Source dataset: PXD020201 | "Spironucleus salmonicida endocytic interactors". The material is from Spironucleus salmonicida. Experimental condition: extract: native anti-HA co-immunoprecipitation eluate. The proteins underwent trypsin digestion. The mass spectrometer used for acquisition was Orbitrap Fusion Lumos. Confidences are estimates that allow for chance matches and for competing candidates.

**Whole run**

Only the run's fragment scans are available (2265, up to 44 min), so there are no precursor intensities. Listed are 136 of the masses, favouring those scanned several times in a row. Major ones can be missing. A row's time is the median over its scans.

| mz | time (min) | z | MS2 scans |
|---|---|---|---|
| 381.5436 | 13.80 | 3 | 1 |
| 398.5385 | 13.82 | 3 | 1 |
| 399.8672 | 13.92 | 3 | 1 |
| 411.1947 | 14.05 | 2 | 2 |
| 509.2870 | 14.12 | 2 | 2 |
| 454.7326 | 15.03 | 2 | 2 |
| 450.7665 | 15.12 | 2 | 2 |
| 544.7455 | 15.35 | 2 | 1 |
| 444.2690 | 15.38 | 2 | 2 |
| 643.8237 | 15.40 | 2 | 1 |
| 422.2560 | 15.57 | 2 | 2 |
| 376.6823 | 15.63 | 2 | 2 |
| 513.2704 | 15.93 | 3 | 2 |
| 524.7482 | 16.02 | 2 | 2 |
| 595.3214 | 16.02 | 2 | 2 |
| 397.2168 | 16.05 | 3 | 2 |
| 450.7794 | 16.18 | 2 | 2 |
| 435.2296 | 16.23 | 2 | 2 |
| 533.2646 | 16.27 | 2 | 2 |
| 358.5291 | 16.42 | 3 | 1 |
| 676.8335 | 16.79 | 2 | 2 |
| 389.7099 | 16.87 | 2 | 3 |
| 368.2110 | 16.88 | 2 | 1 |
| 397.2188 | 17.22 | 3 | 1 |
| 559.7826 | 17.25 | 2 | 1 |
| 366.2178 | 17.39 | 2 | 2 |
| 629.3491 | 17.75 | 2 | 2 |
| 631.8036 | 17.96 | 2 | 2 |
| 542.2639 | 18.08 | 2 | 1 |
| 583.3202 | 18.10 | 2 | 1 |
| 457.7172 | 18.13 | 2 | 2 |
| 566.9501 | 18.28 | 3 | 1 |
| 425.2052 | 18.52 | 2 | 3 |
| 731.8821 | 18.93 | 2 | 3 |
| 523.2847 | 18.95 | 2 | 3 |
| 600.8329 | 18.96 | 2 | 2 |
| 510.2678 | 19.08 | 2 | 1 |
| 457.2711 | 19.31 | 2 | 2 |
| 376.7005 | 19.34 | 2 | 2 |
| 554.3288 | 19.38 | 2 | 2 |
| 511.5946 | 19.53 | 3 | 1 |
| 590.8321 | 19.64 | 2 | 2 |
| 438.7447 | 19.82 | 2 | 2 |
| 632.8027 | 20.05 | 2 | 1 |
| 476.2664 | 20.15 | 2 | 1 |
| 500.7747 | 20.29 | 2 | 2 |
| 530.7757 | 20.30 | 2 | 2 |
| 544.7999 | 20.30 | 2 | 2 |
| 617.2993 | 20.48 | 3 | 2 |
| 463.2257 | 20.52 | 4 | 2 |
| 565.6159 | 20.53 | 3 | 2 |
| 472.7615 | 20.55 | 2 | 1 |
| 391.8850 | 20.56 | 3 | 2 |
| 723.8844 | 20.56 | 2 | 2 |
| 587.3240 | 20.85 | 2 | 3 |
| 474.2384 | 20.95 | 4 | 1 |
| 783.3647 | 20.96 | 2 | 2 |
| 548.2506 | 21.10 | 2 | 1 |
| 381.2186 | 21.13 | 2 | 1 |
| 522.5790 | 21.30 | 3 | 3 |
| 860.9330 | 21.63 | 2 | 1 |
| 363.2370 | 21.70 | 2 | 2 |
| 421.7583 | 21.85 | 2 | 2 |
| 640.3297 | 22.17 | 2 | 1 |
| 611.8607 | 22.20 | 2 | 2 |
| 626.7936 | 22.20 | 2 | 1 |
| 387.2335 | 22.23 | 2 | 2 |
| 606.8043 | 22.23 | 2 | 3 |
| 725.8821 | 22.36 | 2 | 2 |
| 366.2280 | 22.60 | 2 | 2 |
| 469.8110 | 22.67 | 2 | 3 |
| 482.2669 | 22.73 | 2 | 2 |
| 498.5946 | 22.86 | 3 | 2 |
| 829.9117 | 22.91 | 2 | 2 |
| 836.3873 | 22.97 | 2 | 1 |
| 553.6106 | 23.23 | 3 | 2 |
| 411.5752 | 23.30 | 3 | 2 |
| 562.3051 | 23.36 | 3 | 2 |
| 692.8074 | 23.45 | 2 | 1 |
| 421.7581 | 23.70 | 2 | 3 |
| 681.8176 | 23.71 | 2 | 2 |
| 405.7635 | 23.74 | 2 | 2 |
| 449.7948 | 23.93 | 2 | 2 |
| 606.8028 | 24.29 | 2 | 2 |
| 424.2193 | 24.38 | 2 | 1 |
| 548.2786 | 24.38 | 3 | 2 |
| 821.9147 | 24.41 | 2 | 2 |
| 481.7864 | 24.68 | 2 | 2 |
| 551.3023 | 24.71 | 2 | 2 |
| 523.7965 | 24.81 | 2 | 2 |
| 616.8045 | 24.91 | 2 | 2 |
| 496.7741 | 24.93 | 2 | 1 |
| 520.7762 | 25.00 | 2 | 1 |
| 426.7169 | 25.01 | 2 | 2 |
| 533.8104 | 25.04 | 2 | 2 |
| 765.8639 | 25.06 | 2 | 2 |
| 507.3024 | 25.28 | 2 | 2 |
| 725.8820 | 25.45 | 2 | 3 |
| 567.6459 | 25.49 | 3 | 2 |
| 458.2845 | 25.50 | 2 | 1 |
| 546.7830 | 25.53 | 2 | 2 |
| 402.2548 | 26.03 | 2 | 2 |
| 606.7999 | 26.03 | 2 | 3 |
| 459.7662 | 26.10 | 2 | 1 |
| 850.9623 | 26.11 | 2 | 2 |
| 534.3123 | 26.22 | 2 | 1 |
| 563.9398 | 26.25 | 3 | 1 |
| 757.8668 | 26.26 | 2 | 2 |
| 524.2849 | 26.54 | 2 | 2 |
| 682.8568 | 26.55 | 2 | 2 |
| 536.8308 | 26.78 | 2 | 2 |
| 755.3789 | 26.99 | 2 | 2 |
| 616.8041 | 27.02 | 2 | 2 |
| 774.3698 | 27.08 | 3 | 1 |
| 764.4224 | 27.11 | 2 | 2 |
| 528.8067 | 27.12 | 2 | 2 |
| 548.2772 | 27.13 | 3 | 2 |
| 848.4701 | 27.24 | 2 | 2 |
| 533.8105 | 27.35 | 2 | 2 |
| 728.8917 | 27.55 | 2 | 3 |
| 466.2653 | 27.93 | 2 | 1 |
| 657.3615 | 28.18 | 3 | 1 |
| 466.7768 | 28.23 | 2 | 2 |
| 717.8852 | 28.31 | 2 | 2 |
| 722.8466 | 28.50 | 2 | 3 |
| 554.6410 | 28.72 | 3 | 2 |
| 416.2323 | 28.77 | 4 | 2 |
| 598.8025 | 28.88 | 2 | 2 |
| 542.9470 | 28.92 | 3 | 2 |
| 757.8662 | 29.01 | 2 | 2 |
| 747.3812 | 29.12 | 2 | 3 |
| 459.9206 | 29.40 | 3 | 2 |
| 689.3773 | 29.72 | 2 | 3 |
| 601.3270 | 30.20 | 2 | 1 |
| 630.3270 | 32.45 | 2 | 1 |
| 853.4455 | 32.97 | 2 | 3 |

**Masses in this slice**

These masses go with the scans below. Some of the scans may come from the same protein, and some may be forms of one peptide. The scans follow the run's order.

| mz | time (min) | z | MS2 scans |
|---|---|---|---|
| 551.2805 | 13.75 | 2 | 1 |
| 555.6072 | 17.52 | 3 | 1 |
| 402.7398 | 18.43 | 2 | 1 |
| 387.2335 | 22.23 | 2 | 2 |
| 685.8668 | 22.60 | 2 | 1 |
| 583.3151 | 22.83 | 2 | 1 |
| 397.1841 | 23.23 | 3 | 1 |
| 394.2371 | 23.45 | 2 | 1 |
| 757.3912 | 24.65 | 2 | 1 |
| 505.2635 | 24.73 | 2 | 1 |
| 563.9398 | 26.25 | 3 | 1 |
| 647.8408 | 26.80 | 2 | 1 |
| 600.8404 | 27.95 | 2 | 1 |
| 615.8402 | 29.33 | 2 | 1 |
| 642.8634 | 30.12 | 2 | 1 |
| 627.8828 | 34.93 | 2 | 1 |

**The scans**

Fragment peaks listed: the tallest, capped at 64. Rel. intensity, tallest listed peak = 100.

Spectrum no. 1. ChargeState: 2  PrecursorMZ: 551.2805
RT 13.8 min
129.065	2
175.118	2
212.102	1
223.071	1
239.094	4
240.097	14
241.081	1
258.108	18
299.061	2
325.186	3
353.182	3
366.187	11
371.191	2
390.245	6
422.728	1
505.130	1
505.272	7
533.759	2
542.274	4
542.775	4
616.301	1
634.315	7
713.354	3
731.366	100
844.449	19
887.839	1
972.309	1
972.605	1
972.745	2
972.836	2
Labelled peaks: 175.118 is y1 +R, 390.245 is y3 +SK, 505.272 is y4 +D, 634.315 is y5 +E, 731.366 is y6 +P, 366.187 is y6++, 844.449 is y7 +L, 422.728 is y7++, 258.108 is b2 +EQ, 371.191 is b3 +L, 616.301 is y5-H2O, 713.354 is y6-H2O, 240.097 is b2-H2O, 241.081 is b2-NH3, 353.182 is b3-H2O, 542.274 is precursor-H2O++, 542.775 is precursor-H2O++ M+1
Call: EQLPEDSKR
Assignment confidence: 99%
From: Dynein heavy chain (SS50377_12114, V6LU11)

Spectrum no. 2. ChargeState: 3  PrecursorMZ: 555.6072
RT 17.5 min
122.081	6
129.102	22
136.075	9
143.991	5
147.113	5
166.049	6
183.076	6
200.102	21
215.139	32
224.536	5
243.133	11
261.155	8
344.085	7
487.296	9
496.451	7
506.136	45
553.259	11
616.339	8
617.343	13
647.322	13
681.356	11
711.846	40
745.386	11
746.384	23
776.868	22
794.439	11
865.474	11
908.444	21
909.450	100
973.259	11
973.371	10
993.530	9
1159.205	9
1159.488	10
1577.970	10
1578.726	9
Labelled peaks: 147.113 is y1 +K, 261.155 is y2 +N, 553.259 is y4 +EY, 681.356 is y5 +K, 794.439 is y6 +L, 865.474 is y7 +A, 993.530 is y8 +Q, 647.322 is y11++ +GNE, 711.846 is y12++ +E, 243.133 is b2 +LE, 129.102 is y1-H2O, 215.139 is a2, 136.075 is imm(Y)
Call: LEEGNEQALKEYNK
Assignment confidence: 99%
From: Dynein heavy chain (SS50377_12114, V6LU11)
Likely also present: AQYEEIAQR [z=2] - 200.102 is b2, 487.296 is y4, 616.339 is y5, 745.386 is y6, 908.444 is y7

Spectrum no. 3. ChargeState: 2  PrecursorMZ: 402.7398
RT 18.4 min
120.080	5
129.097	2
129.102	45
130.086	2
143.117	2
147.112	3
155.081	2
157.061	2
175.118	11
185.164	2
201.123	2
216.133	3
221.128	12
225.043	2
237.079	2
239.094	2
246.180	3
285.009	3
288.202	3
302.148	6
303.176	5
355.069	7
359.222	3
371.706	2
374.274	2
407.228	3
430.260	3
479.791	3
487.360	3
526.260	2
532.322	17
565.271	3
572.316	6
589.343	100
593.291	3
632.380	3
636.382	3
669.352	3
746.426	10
Labelled peaks: 175.118 is y1 +R, 288.202 is y2 +L, 532.322 is y4 +PF, 589.343 is y5 +G, 359.222 is y6++ +K, 216.133 is b2 +SK, 572.316 is y5-NH3, 155.081 is internal-GP, 302.148 is internal-GPF, 120.080 is imm(F)
Call: SKGPFLR
Assignment confidence: 80%
Other candidates: other [20%]
From: Dynein heavy chain (SS50377_12114, V6LU11), if the peptide is right

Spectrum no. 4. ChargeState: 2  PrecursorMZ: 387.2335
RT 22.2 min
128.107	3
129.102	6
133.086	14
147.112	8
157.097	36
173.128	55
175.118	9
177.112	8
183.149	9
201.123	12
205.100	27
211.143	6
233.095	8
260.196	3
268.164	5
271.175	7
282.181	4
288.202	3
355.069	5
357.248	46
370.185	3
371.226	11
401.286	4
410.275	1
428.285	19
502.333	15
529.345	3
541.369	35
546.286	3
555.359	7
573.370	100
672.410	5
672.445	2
Labelled peaks: 147.112 is y1 +K, 260.196 is y2 +I, 357.248 is y3 +P, 428.285 is y4 +A, 541.369 is y5 +I, 672.410 is y6 +M, 233.095 is b2 +TM, 129.102 is y1-H2O, 410.275 is y4-H2O, 205.100 is a2, 282.181 is internal-IAP
Call: TMIAPIK
Assignment confidence: 99%
From: Dynein heavy chain (SS50377_12114, V6LU11)

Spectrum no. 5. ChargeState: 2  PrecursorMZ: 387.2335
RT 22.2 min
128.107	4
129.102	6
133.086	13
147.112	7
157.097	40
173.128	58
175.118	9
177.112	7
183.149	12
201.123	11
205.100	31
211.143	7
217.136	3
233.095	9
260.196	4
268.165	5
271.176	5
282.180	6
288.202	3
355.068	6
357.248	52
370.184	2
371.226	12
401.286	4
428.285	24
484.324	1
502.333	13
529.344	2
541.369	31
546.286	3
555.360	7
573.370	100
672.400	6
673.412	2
The same precursor as scan 4 and at about the same time. Shared peaks include that scan's b2, y1, y2, y3, y4 and y5.
Labelled peaks: 147.112 is y1 +K, 260.196 is y2 +I, 357.248 is y3 +P, 428.285 is y4 +A, 541.369 is y5 +I, 233.095 is b2 +TM, 129.102 is y1-H2O, 205.100 is a2, 282.180 is internal-IAP
Call: TMIAPIK
Assignment confidence: 99%
From: Dynein heavy chain (SS50377_12114, V6LU11)

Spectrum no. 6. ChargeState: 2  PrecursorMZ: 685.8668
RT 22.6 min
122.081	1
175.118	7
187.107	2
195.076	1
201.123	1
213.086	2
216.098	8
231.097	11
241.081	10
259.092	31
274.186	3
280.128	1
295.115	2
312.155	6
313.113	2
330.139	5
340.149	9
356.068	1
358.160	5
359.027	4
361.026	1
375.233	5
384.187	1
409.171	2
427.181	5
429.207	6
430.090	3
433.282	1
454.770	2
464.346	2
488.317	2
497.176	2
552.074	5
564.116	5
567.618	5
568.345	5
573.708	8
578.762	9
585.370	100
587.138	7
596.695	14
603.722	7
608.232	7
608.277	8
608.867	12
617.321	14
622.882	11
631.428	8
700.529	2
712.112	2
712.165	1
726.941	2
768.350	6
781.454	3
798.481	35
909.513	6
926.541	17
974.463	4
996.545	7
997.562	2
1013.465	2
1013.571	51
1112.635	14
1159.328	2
Labelled peaks: 175.118 is y1 +R, 274.186 is y2 +V, 375.233 is y3 +T, 488.317 is y4 +L, 585.370 is y5 +P, 798.481 is y7 +NV, 926.541 is y8 +Q, 1013.571 is y9 +S, 1112.635 is y10 +V, 259.092 is b2 +EE, 358.160 is b3 +V, 568.345 is y5-NH3, 781.454 is y7-NH3, 909.513 is y8-NH3, 454.770 is y8-H2O++, 996.545 is y9-NH3, 241.081 is b2-H2O, 340.149 is b3-H2O, 427.181 is b4-H2O, 768.350 is b7-H2O, 231.097 is a2, 187.107 is internal-VS, 201.123 is internal-TV, 216.098 is internal-SQ, 330.139 is internal-SQN, 429.207 is internal-VSQN
Call: EEVSQNVPLTVR
Assignment confidence: 99%
From: Dynein heavy chain (SS50377_12114, V6LU11)

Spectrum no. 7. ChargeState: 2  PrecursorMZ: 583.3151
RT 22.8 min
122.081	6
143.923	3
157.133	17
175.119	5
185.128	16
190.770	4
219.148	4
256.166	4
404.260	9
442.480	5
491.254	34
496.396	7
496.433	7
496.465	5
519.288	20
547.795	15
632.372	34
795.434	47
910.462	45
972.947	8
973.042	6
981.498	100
Labelled peaks: 175.119 is y1 +R, 404.260 is y3 +TK, 519.288 is y4 +D, 632.372 is y5 +L, 795.434 is y6 +Y, 910.462 is y7 +D, 981.498 is y8 +A, 491.254 is y8++, 547.795 is y9++ +L, 185.128 is b2 +AL, 256.166 is b3 +A, 157.133 is a2
Call: ALADYLDTKR
Assignment confidence: 99%
From: Dynein heavy chain (SS50377_12114, V6LU11)

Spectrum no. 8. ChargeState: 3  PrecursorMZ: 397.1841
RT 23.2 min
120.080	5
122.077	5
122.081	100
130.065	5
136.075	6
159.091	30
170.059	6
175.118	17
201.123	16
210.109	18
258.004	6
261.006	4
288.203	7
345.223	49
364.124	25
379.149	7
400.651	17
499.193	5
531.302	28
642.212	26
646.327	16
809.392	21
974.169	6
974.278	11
Labelled peaks: 175.118 is y1 +R, 288.203 is y2 +L, 345.223 is y3 +G, 531.302 is y4 +W, 646.327 is y5 +D, 809.392 is y6 +Y, 364.124 is b3-NH3, 642.212 is b5-NH3, 136.075 is imm(Y), 159.091 is imm(W)
Call: QDHYDWGLR
Assignment confidence: 99%
From: Dynein heavy chain (SS50377_12114, V6LU11)

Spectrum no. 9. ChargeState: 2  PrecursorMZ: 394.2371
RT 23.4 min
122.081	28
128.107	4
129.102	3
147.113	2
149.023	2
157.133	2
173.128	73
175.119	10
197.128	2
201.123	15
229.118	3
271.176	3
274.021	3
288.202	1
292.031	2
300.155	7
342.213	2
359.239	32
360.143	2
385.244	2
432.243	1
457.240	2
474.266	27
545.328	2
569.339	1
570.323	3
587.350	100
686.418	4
Labelled peaks: 175.119 is y1 +R, 288.202 is y2 +I, 359.239 is y3 +A, 474.266 is y4 +D, 587.350 is y5 +L, 686.418 is y6 +V, 201.123 is b2 +TV, 271.176 is y2-NH3, 342.213 is y3-NH3, 457.240 is y4-NH3, 569.339 is y5-H2O, 570.323 is y5-NH3, 173.128 is a2, 229.118 is internal-LD, 300.155 is internal-LDA
Call: TVLDAIR
Assignment confidence: 99%
From: Dynein heavy chain (SS50377_12114, V6LU11)

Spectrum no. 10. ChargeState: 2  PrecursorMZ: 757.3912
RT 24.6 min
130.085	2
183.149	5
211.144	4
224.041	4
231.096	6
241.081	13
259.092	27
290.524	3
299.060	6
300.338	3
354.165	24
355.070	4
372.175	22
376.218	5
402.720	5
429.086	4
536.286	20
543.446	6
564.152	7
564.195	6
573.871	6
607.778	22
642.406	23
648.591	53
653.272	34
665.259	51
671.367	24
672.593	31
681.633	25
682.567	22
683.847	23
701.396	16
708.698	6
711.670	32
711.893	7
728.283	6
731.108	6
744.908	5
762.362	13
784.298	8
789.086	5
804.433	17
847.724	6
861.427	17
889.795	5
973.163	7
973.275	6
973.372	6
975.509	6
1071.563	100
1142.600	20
Labelled peaks: 376.218 is y3 +TQK, 762.362 is y6 +QEE, 861.427 is y7 +V, 1071.563 is y9 +PL, 536.286 is y9++, 1142.600 is y10 +A, 259.092 is b2 +EE, 372.175 is b3 +L, 130.085 is y1-NH3, 241.081 is b2-H2O, 354.165 is b3-H2O, 231.096 is a2
Call: EELAPLVQEETQK
Assignment confidence: 99%
From: Dynein heavy chain (SS50377_12114, V6LU11)

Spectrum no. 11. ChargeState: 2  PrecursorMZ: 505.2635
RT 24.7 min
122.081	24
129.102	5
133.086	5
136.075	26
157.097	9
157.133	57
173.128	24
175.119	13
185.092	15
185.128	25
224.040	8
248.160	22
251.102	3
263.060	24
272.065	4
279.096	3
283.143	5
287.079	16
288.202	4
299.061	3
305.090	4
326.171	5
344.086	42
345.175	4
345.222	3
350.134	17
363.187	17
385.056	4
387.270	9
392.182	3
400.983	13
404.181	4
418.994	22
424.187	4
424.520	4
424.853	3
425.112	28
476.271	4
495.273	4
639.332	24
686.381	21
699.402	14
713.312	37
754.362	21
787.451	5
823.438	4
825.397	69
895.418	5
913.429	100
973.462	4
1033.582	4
Against scan 7, this peptide measures about 156.10 Da lighter. Recurring here: scan 7's b2. Shifted by that mass: scan 7's y3 to 248.160 (y2 here), y4 to 363.187 (y3 here), y5 to 476.271 (y4 here), y6 to 639.332 (y5 here), y7 to 754.362 (y6 here).
Labelled peaks: 248.160 is y2 +TK, 363.187 is y3 +D, 476.271 is y4 +L, 639.332 is y5 +Y, 754.362 is y6 +D, 825.397 is y7 +A, 185.128 is b2 +AL, 129.102 is y1-H2O, 345.175 is y3-H2O, 157.133 is a2, 350.134 is internal-ADY, 392.182 is internal-DYL, 136.075 is imm(Y)
Call: ALADYLDTK
Assignment confidence: 99%
From: Dynein heavy chain (SS50377_12114, V6LU11)

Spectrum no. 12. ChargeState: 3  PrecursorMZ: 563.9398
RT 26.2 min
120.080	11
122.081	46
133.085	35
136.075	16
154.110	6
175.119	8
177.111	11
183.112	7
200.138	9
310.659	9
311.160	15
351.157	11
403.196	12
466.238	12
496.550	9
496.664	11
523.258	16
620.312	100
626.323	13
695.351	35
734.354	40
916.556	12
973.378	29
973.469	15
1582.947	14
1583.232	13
Labelled peaks: 175.119 is y1 +R, 466.238 is y4 +YAG, 523.258 is y5 +G, 620.312 is y6 +P, 310.659 is y6++, 734.354 is y7 +N, 200.138 is a2, 120.080 is imm(F), 136.075 is imm(Y)
Call: QVGYFITM(ox)NPGYAGR
Assignment confidence: 90%
From: Dynein heavy chain (SS50377_12114, V6LU11)

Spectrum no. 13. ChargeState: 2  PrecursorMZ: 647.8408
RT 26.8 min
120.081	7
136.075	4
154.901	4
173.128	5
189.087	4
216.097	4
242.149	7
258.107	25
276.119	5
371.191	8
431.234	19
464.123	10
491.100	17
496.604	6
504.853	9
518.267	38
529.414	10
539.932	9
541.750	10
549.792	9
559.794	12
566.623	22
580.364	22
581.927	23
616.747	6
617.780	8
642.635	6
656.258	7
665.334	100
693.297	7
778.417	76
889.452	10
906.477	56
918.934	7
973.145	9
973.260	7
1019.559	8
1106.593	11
Labelled peaks: 431.234 is y5, 518.267 is y6 +S, 665.334 is y7 +F, 778.417 is y8 +I, 906.477 is y9 +Q, 1019.559 is y10 +L, 1106.593 is y11 +S, 189.087 is b2 +TS, 276.119 is b3 +S, 889.452 is y9-NH3, 258.107 is b3-H2O, 371.191 is b4-H2O, 242.149 is internal-LQ, 120.081 is imm(F)
Call: TSSLQIFSAAGGR
Assignment confidence: 99%
From: Cleavage/polyadenylation specificity factor A subunit C-terminal domain-containing protein (SS50377_14098, V6LZ44)

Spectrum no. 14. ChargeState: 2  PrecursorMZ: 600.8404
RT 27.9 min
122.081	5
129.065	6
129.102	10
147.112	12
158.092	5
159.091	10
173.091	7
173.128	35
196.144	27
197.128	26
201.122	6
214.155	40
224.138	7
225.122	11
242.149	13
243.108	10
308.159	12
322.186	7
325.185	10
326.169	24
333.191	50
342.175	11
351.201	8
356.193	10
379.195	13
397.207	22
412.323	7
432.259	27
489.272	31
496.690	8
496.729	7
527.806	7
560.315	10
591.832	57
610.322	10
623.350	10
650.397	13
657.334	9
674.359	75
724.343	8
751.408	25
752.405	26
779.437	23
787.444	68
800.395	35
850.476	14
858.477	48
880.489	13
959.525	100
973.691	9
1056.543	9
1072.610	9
Labelled peaks: 147.112 is y1 +K, 333.191 is y2 +W, 432.259 is y3 +V, 560.315 is y4 +Q, 674.359 is y5 +N, 787.444 is y6 +L, 858.477 is y7 +A, 959.525 is y8 +T, 1072.610 is y9 +L, 242.149 is b2 +QL, 129.102 is y1-H2O, 657.334 is y5-NH3, 527.806 is y9-H2O++, 224.138 is b2-H2O, 225.122 is b2-NH3, 325.185 is b3-H2O, 326.169 is b3-NH3, 397.207 is b4-NH3, 623.350 is b6-H2O, 751.408 is b7-H2O, 850.476 is b8-H2O, 214.155 is a2, 591.832 is precursor-H2O++, 173.091 is internal-TA, 243.108 is internal-NQ, 342.175 is internal-NQV, 356.193 is internal-LNQ, 159.091 is imm(W)
Call: QLTALNQVWK
Assignment confidence: 99%
From: Dynein heavy chain (SS50377_12114, V6LU11)

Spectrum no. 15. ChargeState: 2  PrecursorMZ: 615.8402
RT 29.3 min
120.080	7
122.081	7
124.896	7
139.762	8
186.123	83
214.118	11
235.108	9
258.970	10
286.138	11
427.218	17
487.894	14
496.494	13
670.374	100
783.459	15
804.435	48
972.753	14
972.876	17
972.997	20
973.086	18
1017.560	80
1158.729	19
Labelled peaks: 670.374 is y6, 783.459 is y7 +I, 1017.560 is y9 +SF, 214.118 is b2 +NV, 186.123 is a2, 235.108 is internal-SF, 427.218 is internal-PSIE, 120.080 is imm(F)
Call: NVSFIPSIEPK
Assignment confidence: 90%
From: Cleavage/polyadenylation specificity factor A subunit C-terminal domain-containing protein (SS50377_14098, V6LZ44)

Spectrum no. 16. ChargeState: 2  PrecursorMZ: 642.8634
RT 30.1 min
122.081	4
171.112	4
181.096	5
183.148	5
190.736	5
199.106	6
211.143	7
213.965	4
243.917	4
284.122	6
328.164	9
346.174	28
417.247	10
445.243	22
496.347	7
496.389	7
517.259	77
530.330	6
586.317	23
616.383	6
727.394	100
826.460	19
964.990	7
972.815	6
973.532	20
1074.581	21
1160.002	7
Labelled peaks: 517.259 is y5, 727.394 is y7 +PL, 826.460 is y8 +V, 973.532 is y9 +F, 1074.581 is y10 +T, 586.317 is y11++ +P, 211.143 is b2 +IP, 183.148 is a2, 171.112 is internal-PT-CO, 181.096 is internal-PT-H2O, 199.106 is internal-PT, 284.122 is internal-PAD, 328.164 is internal-PTF-H2O, 346.174 is internal-PTF, 445.243 is internal-PTFV
Call: IPTFVPLPADSK
Assignment confidence: 99%
From: Cleavage/polyadenylation specificity factor A subunit C-terminal domain-containing protein (SS50377_14098, V6LZ44)

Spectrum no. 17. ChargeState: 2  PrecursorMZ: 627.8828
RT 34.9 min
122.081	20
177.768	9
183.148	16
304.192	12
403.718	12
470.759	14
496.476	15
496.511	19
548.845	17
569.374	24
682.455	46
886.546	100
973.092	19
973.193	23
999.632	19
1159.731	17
Labelled peaks: 569.374 is y5, 682.455 is y6 +I, 886.546 is y8 +GF, 999.632 is y9 +L, 548.845 is y10++ +P
Call: SAPLGFIIIAPR
Assignment confidence: 90%
From: Cleavage/polyadenylation specificity factor A subunit C-terminal domain-containing protein (SS50377_14098, V6LZ44)

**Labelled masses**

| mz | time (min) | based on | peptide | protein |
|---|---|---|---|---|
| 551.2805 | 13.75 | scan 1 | EQLPEDSKR | Dynein heavy chain (V6LU11) |
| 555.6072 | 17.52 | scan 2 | LEEGNEQALKEYNK | Dynein heavy chain (V6LU11) |
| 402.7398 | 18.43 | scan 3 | SKGPFLR (uncertain) | Dynein heavy chain (V6LU11), if the peptide is right |
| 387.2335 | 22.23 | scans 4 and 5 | TMIAPIK | Dynein heavy chain (V6LU11) |
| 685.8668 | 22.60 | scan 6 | EEVSQNVPLTVR | Dynein heavy chain (V6LU11) |
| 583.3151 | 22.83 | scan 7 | ALADYLDTKR | Dynein heavy chain (V6LU11) |
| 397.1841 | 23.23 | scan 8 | QDHYDWGLR | Dynein heavy chain (V6LU11) |
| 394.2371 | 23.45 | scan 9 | TVLDAIR | Dynein heavy chain (V6LU11) |
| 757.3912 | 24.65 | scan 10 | EELAPLVQEETQK | Dynein heavy chain (V6LU11) |
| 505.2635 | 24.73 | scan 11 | ALADYLDTK | Dynein heavy chain (V6LU11) |
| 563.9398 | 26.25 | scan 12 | QVGYFITM(ox)NPGYAGR | Dynein heavy chain (V6LU11) |
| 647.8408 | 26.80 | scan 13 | TSSLQIFSAAGGR | Cleavage/polyadenylation specificity factor A subunit C-terminal domain-containing protein (V6LZ44) |
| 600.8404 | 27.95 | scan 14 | QLTALNQVWK | Dynein heavy chain (V6LU11) |
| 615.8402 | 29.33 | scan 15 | NVSFIPSIEPK | Cleavage/polyadenylation specificity factor A subunit C-terminal domain-containing protein (V6LZ44) |
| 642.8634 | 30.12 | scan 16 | IPTFVPLPADSK | Cleavage/polyadenylation specificity factor A subunit C-terminal domain-containing protein (V6LZ44) |
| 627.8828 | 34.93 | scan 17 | SAPLGFIIIAPR | Cleavage/polyadenylation specificity factor A subunit C-terminal domain-containing protein (V6LZ44) |

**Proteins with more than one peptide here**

- Scans 1, 2, 4, 5, 6, 7, 8, 9, 10, 11, 12 and 14: 11 peptides of Dynein heavy chain (SS50377_12114, V6LU11). These scans cover residues 1265-1276, 1403-1415, 1637-1646, 1757-1765, 1812-1821, 1959-1972, 2162-2168, 2193-2207, 2265-2273 and 2288-2294 of its 2296 residues. Scan 3 may belong here too.
- Scans 13, 15, 16 and 17: 4 peptides of Cleavage/polyadenylation specificity factor A subunit C-terminal domain-containing protein (SS50377_14098, V6LZ44). These scans cover residues 182-194, 213-224, 642-652 and 1513-1524 of its 1607 residues.